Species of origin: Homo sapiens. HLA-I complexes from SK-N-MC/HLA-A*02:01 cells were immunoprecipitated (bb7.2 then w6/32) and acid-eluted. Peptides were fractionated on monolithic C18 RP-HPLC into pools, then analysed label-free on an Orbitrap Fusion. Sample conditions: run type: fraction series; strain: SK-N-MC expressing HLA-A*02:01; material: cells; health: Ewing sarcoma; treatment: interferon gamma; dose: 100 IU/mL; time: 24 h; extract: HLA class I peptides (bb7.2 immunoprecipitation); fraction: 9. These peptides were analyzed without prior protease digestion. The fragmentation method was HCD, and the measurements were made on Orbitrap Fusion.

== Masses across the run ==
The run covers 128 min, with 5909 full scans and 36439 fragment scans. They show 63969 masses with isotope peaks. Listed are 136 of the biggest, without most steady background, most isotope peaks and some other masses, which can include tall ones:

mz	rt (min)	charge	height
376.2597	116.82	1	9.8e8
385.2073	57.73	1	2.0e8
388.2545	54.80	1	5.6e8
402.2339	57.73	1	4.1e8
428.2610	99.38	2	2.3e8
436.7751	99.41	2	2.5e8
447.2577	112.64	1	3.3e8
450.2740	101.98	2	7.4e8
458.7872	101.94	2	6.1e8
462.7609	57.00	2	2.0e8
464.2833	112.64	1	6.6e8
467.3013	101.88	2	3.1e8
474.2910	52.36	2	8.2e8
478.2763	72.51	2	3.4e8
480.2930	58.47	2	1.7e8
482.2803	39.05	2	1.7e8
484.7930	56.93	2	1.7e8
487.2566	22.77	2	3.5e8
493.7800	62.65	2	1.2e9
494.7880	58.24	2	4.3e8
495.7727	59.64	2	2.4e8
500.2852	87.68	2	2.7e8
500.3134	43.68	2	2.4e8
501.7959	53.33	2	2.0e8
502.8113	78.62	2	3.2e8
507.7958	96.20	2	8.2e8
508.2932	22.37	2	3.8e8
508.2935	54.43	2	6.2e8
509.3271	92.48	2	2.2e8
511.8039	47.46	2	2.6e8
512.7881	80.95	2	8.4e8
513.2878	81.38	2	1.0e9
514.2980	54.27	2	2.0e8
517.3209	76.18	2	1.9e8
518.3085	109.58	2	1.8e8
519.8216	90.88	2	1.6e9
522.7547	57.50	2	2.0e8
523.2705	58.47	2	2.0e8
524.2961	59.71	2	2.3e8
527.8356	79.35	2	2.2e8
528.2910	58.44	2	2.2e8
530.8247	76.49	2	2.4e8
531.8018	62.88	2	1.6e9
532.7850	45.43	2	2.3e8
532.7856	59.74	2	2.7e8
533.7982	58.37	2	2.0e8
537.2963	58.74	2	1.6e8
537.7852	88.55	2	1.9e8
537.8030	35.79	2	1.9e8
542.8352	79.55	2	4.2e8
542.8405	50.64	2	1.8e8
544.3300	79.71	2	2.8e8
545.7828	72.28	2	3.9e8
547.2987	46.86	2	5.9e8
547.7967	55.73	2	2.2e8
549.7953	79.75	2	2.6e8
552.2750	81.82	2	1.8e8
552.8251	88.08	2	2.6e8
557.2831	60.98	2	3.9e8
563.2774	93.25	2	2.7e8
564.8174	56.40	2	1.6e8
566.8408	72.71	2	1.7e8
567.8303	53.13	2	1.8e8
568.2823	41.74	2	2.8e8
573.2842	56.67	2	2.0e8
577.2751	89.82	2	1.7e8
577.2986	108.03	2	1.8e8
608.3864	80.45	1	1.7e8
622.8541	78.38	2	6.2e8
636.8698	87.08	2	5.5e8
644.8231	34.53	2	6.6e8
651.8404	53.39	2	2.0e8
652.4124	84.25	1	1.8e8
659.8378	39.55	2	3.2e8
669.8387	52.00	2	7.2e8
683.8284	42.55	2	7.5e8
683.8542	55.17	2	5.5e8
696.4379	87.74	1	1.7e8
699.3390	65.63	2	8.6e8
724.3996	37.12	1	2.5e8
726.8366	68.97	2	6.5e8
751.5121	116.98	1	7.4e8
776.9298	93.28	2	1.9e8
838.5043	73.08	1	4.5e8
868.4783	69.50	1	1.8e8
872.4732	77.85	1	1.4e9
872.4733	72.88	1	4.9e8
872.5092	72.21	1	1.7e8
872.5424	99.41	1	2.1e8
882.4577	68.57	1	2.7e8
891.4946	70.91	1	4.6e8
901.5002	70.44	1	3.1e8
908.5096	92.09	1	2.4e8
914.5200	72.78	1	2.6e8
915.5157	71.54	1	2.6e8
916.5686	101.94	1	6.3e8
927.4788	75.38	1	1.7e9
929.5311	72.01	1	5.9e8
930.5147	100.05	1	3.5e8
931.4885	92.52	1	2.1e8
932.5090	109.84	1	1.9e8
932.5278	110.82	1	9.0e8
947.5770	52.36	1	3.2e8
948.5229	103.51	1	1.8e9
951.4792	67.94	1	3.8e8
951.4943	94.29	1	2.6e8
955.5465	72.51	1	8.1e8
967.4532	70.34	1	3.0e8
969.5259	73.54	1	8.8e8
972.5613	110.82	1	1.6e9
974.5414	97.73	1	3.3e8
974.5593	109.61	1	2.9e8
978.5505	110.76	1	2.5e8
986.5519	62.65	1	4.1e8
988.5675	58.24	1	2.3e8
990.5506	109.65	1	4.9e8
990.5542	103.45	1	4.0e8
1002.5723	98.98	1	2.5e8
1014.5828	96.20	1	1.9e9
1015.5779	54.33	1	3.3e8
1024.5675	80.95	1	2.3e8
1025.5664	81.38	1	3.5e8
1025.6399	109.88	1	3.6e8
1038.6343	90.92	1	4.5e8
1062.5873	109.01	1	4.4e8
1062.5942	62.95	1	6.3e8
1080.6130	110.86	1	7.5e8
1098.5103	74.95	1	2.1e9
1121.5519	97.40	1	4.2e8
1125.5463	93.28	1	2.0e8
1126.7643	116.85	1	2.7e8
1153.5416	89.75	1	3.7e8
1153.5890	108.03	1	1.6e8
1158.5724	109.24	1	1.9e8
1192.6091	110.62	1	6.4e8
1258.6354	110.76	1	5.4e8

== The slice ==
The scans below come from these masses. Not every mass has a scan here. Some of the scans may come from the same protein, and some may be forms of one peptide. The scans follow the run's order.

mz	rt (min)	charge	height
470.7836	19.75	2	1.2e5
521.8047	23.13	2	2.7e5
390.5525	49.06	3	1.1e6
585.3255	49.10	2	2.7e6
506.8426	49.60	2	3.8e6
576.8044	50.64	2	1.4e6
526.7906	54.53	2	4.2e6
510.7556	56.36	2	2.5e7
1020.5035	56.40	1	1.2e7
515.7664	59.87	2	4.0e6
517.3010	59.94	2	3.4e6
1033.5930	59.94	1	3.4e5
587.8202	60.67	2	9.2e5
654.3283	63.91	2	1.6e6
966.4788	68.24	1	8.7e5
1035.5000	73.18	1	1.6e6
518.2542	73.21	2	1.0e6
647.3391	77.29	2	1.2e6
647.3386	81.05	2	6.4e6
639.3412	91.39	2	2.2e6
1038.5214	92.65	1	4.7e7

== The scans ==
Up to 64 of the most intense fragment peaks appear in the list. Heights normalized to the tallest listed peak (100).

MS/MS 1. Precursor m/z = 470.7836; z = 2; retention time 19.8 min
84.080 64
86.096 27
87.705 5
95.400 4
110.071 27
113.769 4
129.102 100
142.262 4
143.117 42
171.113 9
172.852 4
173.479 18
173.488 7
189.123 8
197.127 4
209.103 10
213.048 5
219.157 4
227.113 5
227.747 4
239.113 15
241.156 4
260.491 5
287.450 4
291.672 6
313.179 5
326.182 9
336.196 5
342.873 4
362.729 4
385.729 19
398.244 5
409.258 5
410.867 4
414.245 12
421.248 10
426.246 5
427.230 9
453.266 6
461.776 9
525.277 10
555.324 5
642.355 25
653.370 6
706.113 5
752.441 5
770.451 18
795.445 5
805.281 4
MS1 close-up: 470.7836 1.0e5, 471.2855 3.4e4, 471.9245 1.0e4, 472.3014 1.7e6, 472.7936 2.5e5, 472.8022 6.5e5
Interpreted peaks:
y2: 189.123
y3: 326.182
y4: 427.230
y5: 555.324
y6: 642.355
y7: 770.451
y7^2+: 385.729
b2: 171.113
b7: 752.441
a2: 143.117
p-H2O^2+: 461.776
immonium K-NH3: 84.080
immonium L/I: 86.096
immonium H: 110.071
Call: GLKSKTHAV - 99%
Source protein: Proteasome subunit alpha type-1 (PSMA1, P25786)

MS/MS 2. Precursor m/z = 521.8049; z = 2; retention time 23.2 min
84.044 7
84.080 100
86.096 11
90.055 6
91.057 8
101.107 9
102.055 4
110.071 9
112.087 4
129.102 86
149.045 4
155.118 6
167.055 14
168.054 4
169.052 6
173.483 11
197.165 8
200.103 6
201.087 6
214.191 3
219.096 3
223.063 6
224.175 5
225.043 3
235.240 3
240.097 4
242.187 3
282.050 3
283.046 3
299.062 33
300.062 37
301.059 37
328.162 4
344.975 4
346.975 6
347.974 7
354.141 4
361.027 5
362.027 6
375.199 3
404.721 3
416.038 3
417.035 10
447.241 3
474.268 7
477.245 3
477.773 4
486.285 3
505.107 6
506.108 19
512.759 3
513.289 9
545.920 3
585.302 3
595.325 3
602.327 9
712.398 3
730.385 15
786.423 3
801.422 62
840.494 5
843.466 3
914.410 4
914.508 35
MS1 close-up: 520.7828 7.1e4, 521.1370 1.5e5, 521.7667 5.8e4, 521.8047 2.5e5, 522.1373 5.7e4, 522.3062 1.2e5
Interpreted peaks:
y1: 90.055
y2: 219.096
y3: 375.199
y4: 474.268
y5: 602.327
y6: 730.385
y7: 801.422
y8: 914.508
b2: 242.187
y2-H2O: 201.087
y5-NH3: 585.302
b2-H2O: 224.175
a1: 101.107
a2: 214.191
p-NH3^2+: 513.289
internal AQQ: 328.162
immonium E-H2O: 84.044
immonium K-NH3: 84.080
immonium L/I: 86.096
immonium E: 102.055
immonium R-NH3: 112.087
Call: KLAQQVREA - 99%
Source protein: Phosphatidylinositol 4-phosphate 3-kinase C2 domain-containing subunit beta (PIK3C2B, O00750)

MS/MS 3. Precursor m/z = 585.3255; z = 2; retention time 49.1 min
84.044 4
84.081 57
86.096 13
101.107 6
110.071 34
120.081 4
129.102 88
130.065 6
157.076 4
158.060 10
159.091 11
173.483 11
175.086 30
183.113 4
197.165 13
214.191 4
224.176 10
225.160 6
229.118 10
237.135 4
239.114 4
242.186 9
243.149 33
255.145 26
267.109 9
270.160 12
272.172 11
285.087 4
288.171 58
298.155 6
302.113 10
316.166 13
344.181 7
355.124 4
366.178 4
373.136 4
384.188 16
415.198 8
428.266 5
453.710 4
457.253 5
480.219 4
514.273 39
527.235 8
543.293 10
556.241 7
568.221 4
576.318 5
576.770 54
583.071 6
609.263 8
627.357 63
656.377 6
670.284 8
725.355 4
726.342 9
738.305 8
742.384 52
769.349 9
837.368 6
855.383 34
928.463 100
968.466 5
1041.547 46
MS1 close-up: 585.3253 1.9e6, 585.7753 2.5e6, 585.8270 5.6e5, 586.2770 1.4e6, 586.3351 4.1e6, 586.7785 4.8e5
Interpreted peaks:
y2: 272.172
y4: 457.253
y5: 514.273
y6: 627.357
y7: 742.384
y8: 928.463
y9: 1041.547
b2: 242.186
b3: 428.266
b4: 543.293
b5: 656.377
y2-NH3: 255.145
y7-NH3: 725.355
b2-H2O: 224.176
b2-NH3: 225.160
a1: 101.107
a2: 214.191
p-H2O^2+: 576.318
internal DI: 229.118
internal WD: 302.113
internal LWD: 415.198
immonium Q-NH3: 84.044
immonium K-NH3: 84.081
immonium L/I: 86.096
immonium W: 159.091
Call: KLWDIGGQPR - 50%; alternatively KIWDIGGQPR - 50%
These differ only by I and L, which have the same mass.
Source protein: ADP-ribosylation factor-like protein 8A (ARL8A, Q96BM9) (or a close relative)

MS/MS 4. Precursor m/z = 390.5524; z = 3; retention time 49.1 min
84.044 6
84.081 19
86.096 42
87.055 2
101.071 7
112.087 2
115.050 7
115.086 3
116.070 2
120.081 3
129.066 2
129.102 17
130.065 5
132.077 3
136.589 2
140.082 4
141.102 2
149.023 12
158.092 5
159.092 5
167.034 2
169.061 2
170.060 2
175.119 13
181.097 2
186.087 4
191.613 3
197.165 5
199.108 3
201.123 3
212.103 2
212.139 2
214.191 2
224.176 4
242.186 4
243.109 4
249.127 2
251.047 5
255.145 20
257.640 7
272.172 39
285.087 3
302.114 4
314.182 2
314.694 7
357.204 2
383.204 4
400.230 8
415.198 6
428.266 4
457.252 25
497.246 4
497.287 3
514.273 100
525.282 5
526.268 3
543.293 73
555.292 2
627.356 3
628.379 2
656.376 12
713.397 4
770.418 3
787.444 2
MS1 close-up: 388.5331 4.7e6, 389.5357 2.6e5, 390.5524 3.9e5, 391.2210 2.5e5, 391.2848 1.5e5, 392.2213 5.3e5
Interpreted peaks:
y1: 175.119
y2: 272.172
y2^2+: 136.589
y3: 400.230
y4: 457.252
y5: 514.273
y5^2+: 257.640
y6: 627.356
y6^2+: 314.182
b2: 242.186
b3: 428.266
b4: 543.293
b5: 656.376
b6: 713.397
b6^2+: 357.204
b7: 770.418
y1-NH3: 158.092
y2-NH3: 255.145
y3-NH3: 383.204
y5-NH3: 497.246
y5-NH3^2+: 249.127
b2-H2O: 224.176
b4-H2O: 525.282
b4-NH3: 526.268
a2: 214.191
a5: 628.379
internal GG-CO: 87.055
internal GG: 115.050
internal GQ: 186.087
internal GGQ: 243.109
internal WD: 302.114
internal LWD: 415.198
immonium Q-NH3: 84.044
immonium K-NH3: 84.081
immonium L/I: 86.096
immonium Q: 101.071
immonium R-NH3: 112.087
immonium W: 159.092
Call: KLWDIGGQPR - 50%; alternatively KIWDIGGQPR - 50%
These differ only by I and L, which have the same mass.
Source protein: ADP-ribosylation factor-like protein 8A (ARL8A, Q96BM9) (or a close relative)

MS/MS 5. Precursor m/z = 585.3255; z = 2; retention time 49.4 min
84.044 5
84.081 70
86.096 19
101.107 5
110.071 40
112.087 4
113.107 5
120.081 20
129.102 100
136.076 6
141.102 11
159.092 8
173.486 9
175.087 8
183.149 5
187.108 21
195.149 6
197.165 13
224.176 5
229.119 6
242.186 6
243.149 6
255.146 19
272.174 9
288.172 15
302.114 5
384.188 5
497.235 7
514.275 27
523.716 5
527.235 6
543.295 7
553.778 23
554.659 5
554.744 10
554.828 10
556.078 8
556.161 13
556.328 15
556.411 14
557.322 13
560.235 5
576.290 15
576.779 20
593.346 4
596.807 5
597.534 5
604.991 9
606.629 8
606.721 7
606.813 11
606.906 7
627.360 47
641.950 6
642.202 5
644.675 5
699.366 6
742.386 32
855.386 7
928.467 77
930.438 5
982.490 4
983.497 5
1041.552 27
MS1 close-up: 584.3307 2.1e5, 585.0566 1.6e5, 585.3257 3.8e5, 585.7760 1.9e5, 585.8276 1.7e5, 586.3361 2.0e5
Interpreted peaks:
y2: 272.174
y5: 514.275
y6: 627.360
y7: 742.386
y8: 928.467
y9: 1041.552
b2: 242.186
b4: 543.295
y2-NH3: 255.146
b2-H2O: 224.176
a1: 101.107
immonium Q-NH3: 84.044
immonium K-NH3: 84.081
immonium L/I: 86.096
immonium R-NH3: 112.087
immonium W: 159.092
Call: KLWDIGGQPR - 50%; alternatively KIWDIGGQPR - 50%
These differ only by I and L, which have the same mass.
Source protein: ADP-ribosylation factor-like protein 8A (ARL8A, Q96BM9) (or a close relative)

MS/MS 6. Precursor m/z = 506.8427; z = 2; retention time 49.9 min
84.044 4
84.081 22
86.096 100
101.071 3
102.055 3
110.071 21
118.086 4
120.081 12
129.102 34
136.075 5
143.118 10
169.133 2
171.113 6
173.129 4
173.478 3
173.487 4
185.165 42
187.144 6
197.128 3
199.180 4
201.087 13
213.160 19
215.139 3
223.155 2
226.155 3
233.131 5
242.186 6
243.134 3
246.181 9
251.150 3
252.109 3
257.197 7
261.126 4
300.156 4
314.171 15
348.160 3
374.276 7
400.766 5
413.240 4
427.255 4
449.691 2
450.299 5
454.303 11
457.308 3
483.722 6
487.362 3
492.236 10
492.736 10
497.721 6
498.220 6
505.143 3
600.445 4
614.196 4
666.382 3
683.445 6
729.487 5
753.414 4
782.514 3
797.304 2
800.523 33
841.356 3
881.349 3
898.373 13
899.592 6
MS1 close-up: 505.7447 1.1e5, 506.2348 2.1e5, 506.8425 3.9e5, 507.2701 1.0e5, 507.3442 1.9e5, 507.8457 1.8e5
Interpreted peaks:
y1: 118.086
y2: 246.181
y3: 374.276
y4: 487.362
y5: 600.445
y6: 729.487
y7: 800.523
y7^2+: 400.766
y8: 899.592
y8^2+: 450.299
b2: 213.160
b4: 413.240
y7-H2O: 782.514
a2: 185.165
internal VA-CO: 143.118
internal VA: 171.113
internal AE: 201.087
internal EI-CO: 215.139
internal IK: 242.186
internal EI: 243.134
internal KK: 257.197
internal VAE: 300.156
internal AEI: 314.171
internal AEII: 427.255
immonium E-H2O: 84.044
immonium K-NH3: 84.081
immonium L/I: 86.096
immonium E: 102.055
Call: IVAEIIKKV - 99%
Source protein: Calcium-transporting ATPase type 2C member 1 (ATP2C1, P98194)

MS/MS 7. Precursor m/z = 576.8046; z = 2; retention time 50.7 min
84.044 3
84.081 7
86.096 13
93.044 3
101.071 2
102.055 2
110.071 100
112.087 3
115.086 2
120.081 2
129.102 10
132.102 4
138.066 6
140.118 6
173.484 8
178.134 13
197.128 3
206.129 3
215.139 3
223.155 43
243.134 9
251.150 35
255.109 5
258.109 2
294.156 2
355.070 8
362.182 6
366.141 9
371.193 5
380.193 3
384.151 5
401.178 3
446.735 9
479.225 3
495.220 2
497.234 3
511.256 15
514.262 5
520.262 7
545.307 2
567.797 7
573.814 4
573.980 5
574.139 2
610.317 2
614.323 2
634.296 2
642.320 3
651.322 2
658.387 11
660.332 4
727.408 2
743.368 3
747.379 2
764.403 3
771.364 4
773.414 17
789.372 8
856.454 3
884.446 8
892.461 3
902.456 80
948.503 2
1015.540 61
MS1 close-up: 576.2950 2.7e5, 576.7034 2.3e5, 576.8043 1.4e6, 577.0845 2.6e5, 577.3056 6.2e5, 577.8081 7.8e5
Interpreted peaks:
y1: 132.102
y5: 658.387
y6: 773.414
y7: 902.456
y8: 1015.540
b2: 251.150
b3: 380.193
b4: 495.220
b5: 651.322
b6: 764.403
b7: 892.461
b7^2+: 446.735
b8^2+: 511.256
y2-H2O: 243.134
y3-H2O: 371.193
y7-H2O: 884.446
b3-H2O: 362.182
b5-NH3: 634.296
b6-NH3: 747.379
a2: 223.155
p-H2O^2+: 567.797
internal QE: 258.109
internal EDR: 401.178
internal LEDR: 514.262
immonium E-H2O: 84.044
immonium L/I: 86.096
immonium Q: 101.071
immonium E: 102.055
immonium H: 110.071
immonium R-NH3: 112.087
Call: HLEDRLQEL - 99%
Source protein: Folliculin-interacting protein 1 (FNIP1, Q8TF40)

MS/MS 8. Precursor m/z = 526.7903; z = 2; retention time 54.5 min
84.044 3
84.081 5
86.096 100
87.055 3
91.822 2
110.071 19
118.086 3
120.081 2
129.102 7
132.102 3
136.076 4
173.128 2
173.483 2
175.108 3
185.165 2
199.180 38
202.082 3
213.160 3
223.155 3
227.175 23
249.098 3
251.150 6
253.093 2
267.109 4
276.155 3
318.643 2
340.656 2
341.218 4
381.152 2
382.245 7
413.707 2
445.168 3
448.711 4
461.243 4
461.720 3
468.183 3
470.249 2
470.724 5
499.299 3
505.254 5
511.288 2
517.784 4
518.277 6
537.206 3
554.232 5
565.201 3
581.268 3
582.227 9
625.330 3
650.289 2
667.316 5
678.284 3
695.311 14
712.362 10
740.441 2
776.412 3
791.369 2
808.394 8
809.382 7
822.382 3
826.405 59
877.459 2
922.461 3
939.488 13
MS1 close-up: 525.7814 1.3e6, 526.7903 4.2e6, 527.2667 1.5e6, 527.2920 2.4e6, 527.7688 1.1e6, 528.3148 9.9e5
Interpreted peaks:
y1: 132.102
y3: 382.245
y4: 511.288
y5: 625.330
y6: 712.362
y7: 826.405
y7^2+: 413.707
y8: 939.488
y8^2+: 470.249
b2: 227.175
b3: 341.218
b7: 808.394
b8^2+: 461.243
y7-NH3: 809.382
y8-NH3: 922.461
b7-NH3: 791.369
a2: 199.180
p-H2O^2+: 517.784
p-NH3^2+: 518.277
internal NS: 202.082
internal HL-CO: 223.155
internal EH-H2O: 249.098
internal HL: 251.150
internal EH: 267.109
internal NEH: 381.152
internal NSNE: 445.168
internal SNEH: 468.183
immonium E-H2O: 84.044
immonium L/I: 86.096
immonium N: 87.055
immonium H: 110.071
Call: ILNSNEHLL - 99%
Source protein: Centrosomal protein of 85 kDa (CEP85, Q6P2H3)

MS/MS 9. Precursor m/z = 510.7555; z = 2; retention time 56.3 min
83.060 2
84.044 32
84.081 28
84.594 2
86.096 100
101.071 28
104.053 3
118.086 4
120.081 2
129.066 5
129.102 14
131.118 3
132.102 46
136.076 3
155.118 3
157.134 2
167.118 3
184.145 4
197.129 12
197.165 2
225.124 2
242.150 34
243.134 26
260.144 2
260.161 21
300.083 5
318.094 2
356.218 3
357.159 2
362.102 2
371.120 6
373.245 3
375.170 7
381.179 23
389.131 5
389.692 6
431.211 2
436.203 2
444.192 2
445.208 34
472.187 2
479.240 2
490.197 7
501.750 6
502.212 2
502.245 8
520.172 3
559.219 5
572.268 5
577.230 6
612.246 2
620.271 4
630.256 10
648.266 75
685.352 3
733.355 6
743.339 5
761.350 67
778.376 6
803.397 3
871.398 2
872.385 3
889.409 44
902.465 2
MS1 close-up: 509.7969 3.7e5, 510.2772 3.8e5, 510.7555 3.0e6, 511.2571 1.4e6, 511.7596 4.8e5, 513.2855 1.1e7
Interpreted peaks:
y1: 132.102
y2: 260.161
y3: 373.245
b2: 260.144
b3: 375.170
b4: 490.197
b5: 577.230
b6: 648.266
b7: 761.350
b7^2+: 381.179
b8: 889.409
b8^2+: 445.208
y2-H2O: 242.150
y2-NH3: 243.134
y3-NH3: 356.218
b3-H2O: 357.159
b4-H2O: 472.187
b5-H2O: 559.219
b6-H2O: 630.256
b7-H2O: 743.339
b8-H2O: 871.398
b8-NH3: 872.385
b8-H2O^2+: 436.203
a6: 620.271
a7: 733.355
p-H2O^2+: 501.750
p-NH3^2+: 502.245
internal DDS-H2O: 300.083
internal DDS: 318.094
internal MDD: 362.102
internal DDSA: 389.131
immonium Q-NH3: 84.044
immonium K-NH3: 84.081
immonium L/I: 86.096
immonium Q: 101.071
immonium M: 104.053
Call: KMDDSALQL - 99%
Source protein: Sorting nexin-18 (SNX18, Q96RF0)

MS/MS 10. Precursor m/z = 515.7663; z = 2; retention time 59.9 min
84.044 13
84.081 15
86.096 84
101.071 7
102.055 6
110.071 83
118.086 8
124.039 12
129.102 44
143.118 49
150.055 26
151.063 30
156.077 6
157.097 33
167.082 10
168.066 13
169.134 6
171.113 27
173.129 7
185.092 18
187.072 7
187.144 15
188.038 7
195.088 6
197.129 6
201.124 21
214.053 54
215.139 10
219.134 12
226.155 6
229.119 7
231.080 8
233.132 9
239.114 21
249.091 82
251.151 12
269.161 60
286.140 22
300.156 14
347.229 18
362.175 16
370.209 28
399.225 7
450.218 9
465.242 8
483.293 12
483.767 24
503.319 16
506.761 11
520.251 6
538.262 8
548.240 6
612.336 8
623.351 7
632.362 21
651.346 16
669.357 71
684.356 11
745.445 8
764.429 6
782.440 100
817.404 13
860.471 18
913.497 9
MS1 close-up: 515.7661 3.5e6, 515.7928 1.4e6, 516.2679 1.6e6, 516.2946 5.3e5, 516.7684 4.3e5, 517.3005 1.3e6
Interpreted peaks:
y2: 269.161
y3: 370.209
y4: 483.293
y5: 612.336
y6: 669.357
y7: 782.440
y8^2+: 465.242
b2: 249.091
b3: 362.175
b5: 548.240
b8^2+: 450.218
y2-H2O: 251.151
y6-H2O: 651.346
y7-H2O: 764.429
b2-CH4SO: 185.092
b2-H2O: 231.080
p-CH4SO^2+: 483.767
p-H2O^2+: 506.761
internal GE: 187.072
internal IT-CO: 187.144
internal IT-H2O: 197.129
internal IT: 215.139
internal TH: 239.114
internal LGE: 300.156
immonium E-H2O: 84.044
immonium L/I: 86.096
immonium E: 102.055
immonium H: 110.071
Call: TM(+15.99)LGEITHL - 99%
Source protein: Protein MTSS 2 (MTSS2, Q765P7)
Another precursor seems to contribute: GLDIEGVKTV (2+, m/z 515.79): y1 118.086, b2 171.113, y2 219.134, b3 286.140, y3 347.229, b4 399.225, y5 503.319, y6 632.362, b7 684.356, y7 745.445, y8 860.471, b9 913.497

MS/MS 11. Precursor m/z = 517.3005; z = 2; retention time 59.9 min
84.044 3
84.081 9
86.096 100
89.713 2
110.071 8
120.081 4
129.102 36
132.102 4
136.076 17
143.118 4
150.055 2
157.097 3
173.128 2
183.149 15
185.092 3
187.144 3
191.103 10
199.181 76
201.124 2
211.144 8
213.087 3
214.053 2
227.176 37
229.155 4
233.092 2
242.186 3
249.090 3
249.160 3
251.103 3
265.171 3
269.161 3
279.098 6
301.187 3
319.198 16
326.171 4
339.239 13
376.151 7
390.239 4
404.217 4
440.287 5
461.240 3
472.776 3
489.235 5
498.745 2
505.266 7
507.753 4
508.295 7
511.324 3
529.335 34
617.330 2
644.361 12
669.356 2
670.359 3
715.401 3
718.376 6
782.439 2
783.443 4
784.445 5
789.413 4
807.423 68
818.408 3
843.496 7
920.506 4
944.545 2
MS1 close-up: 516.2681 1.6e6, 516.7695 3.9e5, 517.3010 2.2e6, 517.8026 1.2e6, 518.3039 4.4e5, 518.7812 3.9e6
Interpreted peaks:
y2: 191.103
y3: 319.198
y5: 529.335
y5^2+: 265.171
y6: 644.361
y7: 807.423
y7^2+: 404.217
y8: 920.506
b2: 227.176
b3: 390.239
b4: 505.266
b6: 715.401
b7: 843.496
b8: 944.545
b8^2+: 472.776
y3-H2O: 301.187
y5-H2O: 511.324
y7-H2O: 789.413
a2: 199.181
p-H2O^2+: 508.295
internal PI-CO: 183.149
internal DP-CO: 185.092
internal PI: 211.144
internal DP: 213.087
internal IK: 242.186
internal YD-CO: 251.103
internal YD: 279.098
internal DPI: 326.171
internal PIK: 339.239
internal YDP: 376.151
internal PIKT: 440.287
internal IYDP: 489.235
immonium K-NH3: 84.081
immonium L/I: 86.096
immonium Y: 136.076
Call: LIYDPIKTA - 99%
Source protein: Eukaryotic translation initiation factor 3 subunit H (EIF3H, O15372)

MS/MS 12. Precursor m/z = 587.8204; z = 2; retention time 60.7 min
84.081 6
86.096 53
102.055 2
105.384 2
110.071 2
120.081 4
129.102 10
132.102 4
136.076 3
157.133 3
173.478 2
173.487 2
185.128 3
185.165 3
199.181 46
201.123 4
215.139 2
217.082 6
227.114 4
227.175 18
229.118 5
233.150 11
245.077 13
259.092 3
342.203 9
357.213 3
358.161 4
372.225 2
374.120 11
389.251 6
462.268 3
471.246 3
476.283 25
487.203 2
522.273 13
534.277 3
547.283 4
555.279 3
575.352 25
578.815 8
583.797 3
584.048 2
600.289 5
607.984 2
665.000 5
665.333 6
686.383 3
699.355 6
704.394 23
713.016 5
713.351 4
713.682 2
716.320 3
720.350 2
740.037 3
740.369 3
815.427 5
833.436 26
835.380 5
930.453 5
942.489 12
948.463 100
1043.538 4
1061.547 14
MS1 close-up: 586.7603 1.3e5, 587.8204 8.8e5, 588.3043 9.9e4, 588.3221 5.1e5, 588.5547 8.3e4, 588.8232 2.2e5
Interpreted peaks:
y1: 132.102
y2: 233.150
y3: 389.251
y4: 476.283
y5: 575.352
y6: 704.394
y7: 833.436
y8: 948.463
y9: 1061.547
b2: 227.175
b3: 342.203
b4: 471.246
b5: 600.289
b6: 699.355
b8: 942.489
b9: 1043.538
b9^2+: 522.273
y2-H2O: 215.139
y3-NH3: 372.225
y6-H2O: 686.383
y7-H2O: 815.427
y8-H2O: 930.453
a2: 199.181
p-H2O^2+: 578.815
internal LD-CO: 201.123
internal DE-CO: 217.082
internal LD: 229.118
internal DE: 245.077
internal EE: 259.092
internal LDE: 358.161
internal DEE: 374.120
internal LDEE: 487.203
immonium L/I: 86.096
immonium E: 102.055
Call: LLDEEVSRTL - 99%
Source protein: 7SK snRNA methylphosphate capping enzyme (MEPCE, Q7L2J0)

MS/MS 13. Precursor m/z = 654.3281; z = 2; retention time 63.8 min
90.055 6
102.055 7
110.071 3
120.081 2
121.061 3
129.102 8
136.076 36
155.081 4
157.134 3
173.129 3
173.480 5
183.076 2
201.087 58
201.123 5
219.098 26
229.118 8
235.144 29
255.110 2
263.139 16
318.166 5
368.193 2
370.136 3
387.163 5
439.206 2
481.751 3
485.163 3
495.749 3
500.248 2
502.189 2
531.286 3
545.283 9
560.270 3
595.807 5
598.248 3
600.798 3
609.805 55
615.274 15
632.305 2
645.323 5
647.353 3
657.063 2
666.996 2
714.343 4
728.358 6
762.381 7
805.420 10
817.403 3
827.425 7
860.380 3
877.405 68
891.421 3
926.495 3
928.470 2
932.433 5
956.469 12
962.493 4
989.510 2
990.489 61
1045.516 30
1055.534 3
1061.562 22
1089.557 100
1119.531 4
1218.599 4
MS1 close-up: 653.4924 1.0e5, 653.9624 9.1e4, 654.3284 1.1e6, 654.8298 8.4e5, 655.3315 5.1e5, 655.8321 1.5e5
Interpreted peaks:
y1: 90.055
y2: 219.098
y3: 318.166
y7: 817.403
y8: 932.433
y9: 1045.516
b2: 263.139
b5: 647.353
b6: 762.381
b7: 877.405
b7^2+: 439.206
b8: 990.489
b8^2+: 495.749
b9: 1089.557
b9^2+: 545.283
b10: 1218.599
b10^2+: 609.805
y2-H2O: 201.087
b7-NH3: 860.380
b10-H2O^2+: 600.798
a2: 235.144
a8: 962.493
a9: 1061.562
p-H2O^2+: 645.323
internal LD-CO: 201.123
internal LD: 229.118
internal DRD: 387.163
internal LDRD: 500.248
internal DRDD: 502.189
immonium E: 102.055
immonium Y: 136.076
Call: YVLDRDDLVEA - 99%
Source protein: 7SK snRNA methylphosphate capping enzyme (MEPCE, Q7L2J0)

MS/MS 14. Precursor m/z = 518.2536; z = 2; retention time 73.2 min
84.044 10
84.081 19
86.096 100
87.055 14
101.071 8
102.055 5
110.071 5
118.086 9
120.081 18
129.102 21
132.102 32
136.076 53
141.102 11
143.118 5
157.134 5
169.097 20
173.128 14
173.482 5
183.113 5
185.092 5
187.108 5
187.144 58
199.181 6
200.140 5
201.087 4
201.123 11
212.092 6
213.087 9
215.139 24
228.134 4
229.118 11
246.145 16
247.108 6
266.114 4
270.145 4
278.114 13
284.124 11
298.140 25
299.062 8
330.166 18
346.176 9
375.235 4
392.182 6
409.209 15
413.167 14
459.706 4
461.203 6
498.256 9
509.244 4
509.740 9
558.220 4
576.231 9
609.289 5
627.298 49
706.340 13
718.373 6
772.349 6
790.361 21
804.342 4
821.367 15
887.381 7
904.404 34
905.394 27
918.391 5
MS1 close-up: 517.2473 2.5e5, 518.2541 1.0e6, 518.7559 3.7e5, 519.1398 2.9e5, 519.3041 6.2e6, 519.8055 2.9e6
Interpreted peaks:
y1: 132.102
y2: 246.145
y3: 409.209
y5: 609.289
y6: 706.340
y7: 821.367
b2: 215.139
b3: 330.166
b5: 498.256
b6: 627.298
b7: 790.361
b8: 904.404
y2-H2O: 228.134
y2-NH3: 229.118
y3-NH3: 392.182
y7-NH3: 804.342
b7-H2O: 772.349
b8-NH3: 887.381
a2: 187.144
p-H2O^2+: 509.244
p-NH3^2+: 509.740
internal PA-CO: 141.102
internal PA: 169.097
internal DP-CO: 185.092
internal AE: 201.087
internal DP: 213.087
internal YN: 278.114
internal DPA: 284.124
internal PAE: 298.140
internal DPAE: 413.167
internal PAEY: 461.203
immonium E-H2O: 84.044
immonium L/I: 86.096
immonium N: 87.055
immonium E: 102.055
immonium Y: 136.076
Call: TLDPAEYNI - 99%
Source protein: NADH dehydrogenase [ubiquinone] 1 beta subcomplex subunit 4 (NDUFB4, O95168)

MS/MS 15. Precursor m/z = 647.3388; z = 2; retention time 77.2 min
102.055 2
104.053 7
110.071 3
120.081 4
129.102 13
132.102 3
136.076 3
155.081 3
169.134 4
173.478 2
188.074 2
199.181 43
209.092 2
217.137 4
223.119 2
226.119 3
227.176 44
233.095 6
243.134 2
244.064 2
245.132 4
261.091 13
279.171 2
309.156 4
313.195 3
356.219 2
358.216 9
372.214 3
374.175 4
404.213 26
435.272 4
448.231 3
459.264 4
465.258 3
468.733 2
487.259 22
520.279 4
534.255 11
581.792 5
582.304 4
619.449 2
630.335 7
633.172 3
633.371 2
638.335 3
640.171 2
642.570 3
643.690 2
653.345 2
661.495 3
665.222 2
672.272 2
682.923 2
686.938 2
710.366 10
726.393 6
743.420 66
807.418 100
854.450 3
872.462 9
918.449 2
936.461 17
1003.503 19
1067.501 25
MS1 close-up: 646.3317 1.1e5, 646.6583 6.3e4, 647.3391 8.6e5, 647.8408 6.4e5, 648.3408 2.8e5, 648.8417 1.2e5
Interpreted peaks:
y1: 132.102
y2: 279.171
y3: 435.272
y4: 582.304
y5: 653.345
y6: 710.366
y7: 807.418
y7^2+: 404.213
y8: 936.461
y8^2+: 468.733
y9: 1067.501
y9^2+: 534.255
b2: 227.176
b3: 358.216
b4: 487.259
b10^2+: 581.792
y7-CH4SO: 743.420
y7-CH4SO^2+: 372.214
y8-CH4SO: 872.462
y8-H2O: 918.449
y9-CH4SO: 1003.503
a2: 199.181
a4: 459.264
p-H2O^2+: 638.335
internal PG: 155.081
internal LM-CO: 217.137
internal PGA: 226.119
internal ME-CO: 233.095
internal LM: 245.132
internal ME: 261.091
internal LME: 374.175
immonium E: 102.055
immonium M: 104.053
immonium F: 120.081
Call: LLMEPGAM(+15.99)RFL - 99%
Source protein: Protein mono-ADP-ribosyltransferase PARP10 (PARP10, Q53GL7)

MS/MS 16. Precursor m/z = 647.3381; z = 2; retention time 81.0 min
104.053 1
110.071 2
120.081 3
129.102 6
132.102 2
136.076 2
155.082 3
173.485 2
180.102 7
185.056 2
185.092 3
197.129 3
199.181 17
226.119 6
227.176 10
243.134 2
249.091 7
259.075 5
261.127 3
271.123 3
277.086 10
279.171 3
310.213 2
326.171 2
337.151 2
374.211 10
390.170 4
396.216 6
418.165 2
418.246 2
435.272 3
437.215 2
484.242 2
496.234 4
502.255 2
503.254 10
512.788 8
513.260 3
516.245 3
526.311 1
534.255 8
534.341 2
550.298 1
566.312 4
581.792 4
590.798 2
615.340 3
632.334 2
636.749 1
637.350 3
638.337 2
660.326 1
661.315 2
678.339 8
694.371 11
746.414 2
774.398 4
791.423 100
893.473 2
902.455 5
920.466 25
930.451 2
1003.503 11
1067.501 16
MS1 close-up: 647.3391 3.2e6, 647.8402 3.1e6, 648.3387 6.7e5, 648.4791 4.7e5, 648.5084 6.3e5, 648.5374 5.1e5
Same precursor as scan 15, but 4 min later. A modification may sit on another residue here, which would move the fragments between the two sites. Shared peaks include that scan's b2, b10^2+, y1, y2, y3, y9 and y9^2+.
Interpreted peaks:
y1: 132.102
y2: 279.171
y3: 435.272
y4: 566.312
y5: 637.350
y6: 694.371
y7: 791.423
y7^2+: 396.216
y8: 920.466
y9: 1067.501
y9^2+: 534.255
y10^2+: 590.798
b2: 227.176
b3: 374.211
b4: 503.254
b10^2+: 581.792
y3-NH3: 418.246
y7-NH3: 774.398
y8-H2O: 902.455
y9-CH4SO: 1003.503
y9-CH4SO^2+: 502.255
b3-CH4SO: 310.213
a2: 199.181
p-CH4SO^2+: 615.340
p-H2O^2+: 638.337
internal PG: 155.082
internal PGA: 226.119
internal M(+15.99)E-CO: 249.091
internal M(+15.99)E-H2O: 259.075
internal LM(+15.99): 261.127
internal M(+15.99)E: 277.086
internal LM(+15.99)E: 390.170
internal PGAMR: 513.260
internal PGAMRF: 660.326
immonium M: 104.053
immonium F: 120.081
Call: LLM(+15.99)EPGAMRFL - 99%
Source protein: Protein mono-ADP-ribosyltransferase PARP10 (PARP10, Q53GL7)

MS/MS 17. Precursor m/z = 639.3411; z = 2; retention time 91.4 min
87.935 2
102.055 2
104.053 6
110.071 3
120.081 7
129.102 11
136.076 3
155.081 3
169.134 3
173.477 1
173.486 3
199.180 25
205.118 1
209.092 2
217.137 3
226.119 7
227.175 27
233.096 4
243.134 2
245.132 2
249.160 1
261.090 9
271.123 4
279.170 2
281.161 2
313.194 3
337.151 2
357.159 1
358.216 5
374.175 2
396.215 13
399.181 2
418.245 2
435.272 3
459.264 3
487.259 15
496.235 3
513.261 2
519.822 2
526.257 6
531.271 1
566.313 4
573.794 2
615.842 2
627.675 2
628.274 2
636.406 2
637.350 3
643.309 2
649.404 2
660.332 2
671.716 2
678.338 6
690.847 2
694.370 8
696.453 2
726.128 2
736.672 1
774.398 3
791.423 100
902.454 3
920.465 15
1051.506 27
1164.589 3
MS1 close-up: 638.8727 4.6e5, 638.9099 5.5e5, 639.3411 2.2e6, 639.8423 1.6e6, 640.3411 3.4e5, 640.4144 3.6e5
Against scan 16, the neutral mass is about 15.99 Da lighter. Recurring here: scan 16's y2, y3, y4, y5, y6, y7, y7^2+ and y8. Moved by the same mass, divided by the ion's charge: scan 16's b3 to 358.216, b4 to 487.259, b10^2+ to 573.794, y9 to 1051.506, y9^2+ to 526.257.
Interpreted peaks:
y2: 279.170
y3: 435.272
y4: 566.313
y5: 637.350
y6: 694.370
y7: 791.423
y7^2+: 396.215
y8: 920.465
y9: 1051.506
y9^2+: 526.257
y10: 1164.589
b2: 227.175
b3: 358.216
b4: 487.259
b10^2+: 573.794
y3-NH3: 418.245
y7-NH3: 774.398
y8-H2O: 902.454
a2: 199.180
a4: 459.264
internal PG: 155.081
internal LM-CO: 217.137
internal PGA: 226.119
internal ME-CO: 233.096
internal LM: 245.132
internal ME: 261.090
internal PGAM: 357.159
internal LME: 374.175
internal PGAMR: 513.261
internal PGAMRF: 660.332
immonium E: 102.055
immonium M: 104.053
immonium F: 120.081
Call: LLMEPGAMRFL - 99%
Source protein: Protein mono-ADP-ribosyltransferase PARP10 (PARP10, Q53GL7)

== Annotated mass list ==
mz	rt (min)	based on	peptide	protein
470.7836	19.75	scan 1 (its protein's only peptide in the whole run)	GLKSKTHAV	PSMA1 (rests on one peptide)
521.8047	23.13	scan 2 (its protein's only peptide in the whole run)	KLAQQVREA	PIK3C2B (rests on one peptide)
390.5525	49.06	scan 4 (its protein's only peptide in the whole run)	KLWDIGGQPR (I or L uncertain)	ARL8A (or a close relative) (rests on one peptide)
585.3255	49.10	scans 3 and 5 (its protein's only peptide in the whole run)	KLWDIGGQPR (I or L uncertain)	ARL8A (or a close relative) (rests on one peptide)
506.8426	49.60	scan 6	IVAEIIKKV	ATP2C1
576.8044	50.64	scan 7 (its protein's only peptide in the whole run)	HLEDRLQEL	FNIP1 (rests on one peptide)
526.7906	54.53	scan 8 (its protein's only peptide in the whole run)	ILNSNEHLL	CEP85 (rests on one peptide)
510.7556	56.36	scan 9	KMDDSALQL	SNX18
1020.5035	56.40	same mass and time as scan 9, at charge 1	KMDDSALQL	SNX18
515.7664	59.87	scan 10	TM(+15.99)LGEITHL	MTSS2
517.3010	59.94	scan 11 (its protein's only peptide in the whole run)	LIYDPIKTA	EIF3H (rests on one peptide)
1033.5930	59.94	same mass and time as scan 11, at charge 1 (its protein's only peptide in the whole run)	LIYDPIKTA	EIF3H (rests on one peptide)
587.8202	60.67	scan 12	LLDEEVSRTL	MEPCE
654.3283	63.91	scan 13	YVLDRDDLVEA	MEPCE
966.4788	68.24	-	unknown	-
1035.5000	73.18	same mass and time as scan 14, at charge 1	TLDPAEYNI	NDUFB4
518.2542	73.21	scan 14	TLDPAEYNI	NDUFB4
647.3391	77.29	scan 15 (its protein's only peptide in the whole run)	LLMEPGAM(+15.99)RFL	PARP10 (rests on one peptide)
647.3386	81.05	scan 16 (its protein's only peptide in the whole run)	LLM(+15.99)EPGAMRFL	PARP10 (rests on one peptide)
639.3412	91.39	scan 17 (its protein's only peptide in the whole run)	LLMEPGAMRFL	PARP10 (rests on one peptide)
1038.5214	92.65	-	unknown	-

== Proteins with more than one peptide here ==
- Scans 12 and 13: 2 peptides of 7SK snRNA methylphosphate capping enzyme (MEPCE, Q7L2J0). These scans cover residues 200-209 and 560-570 of its 689 residues.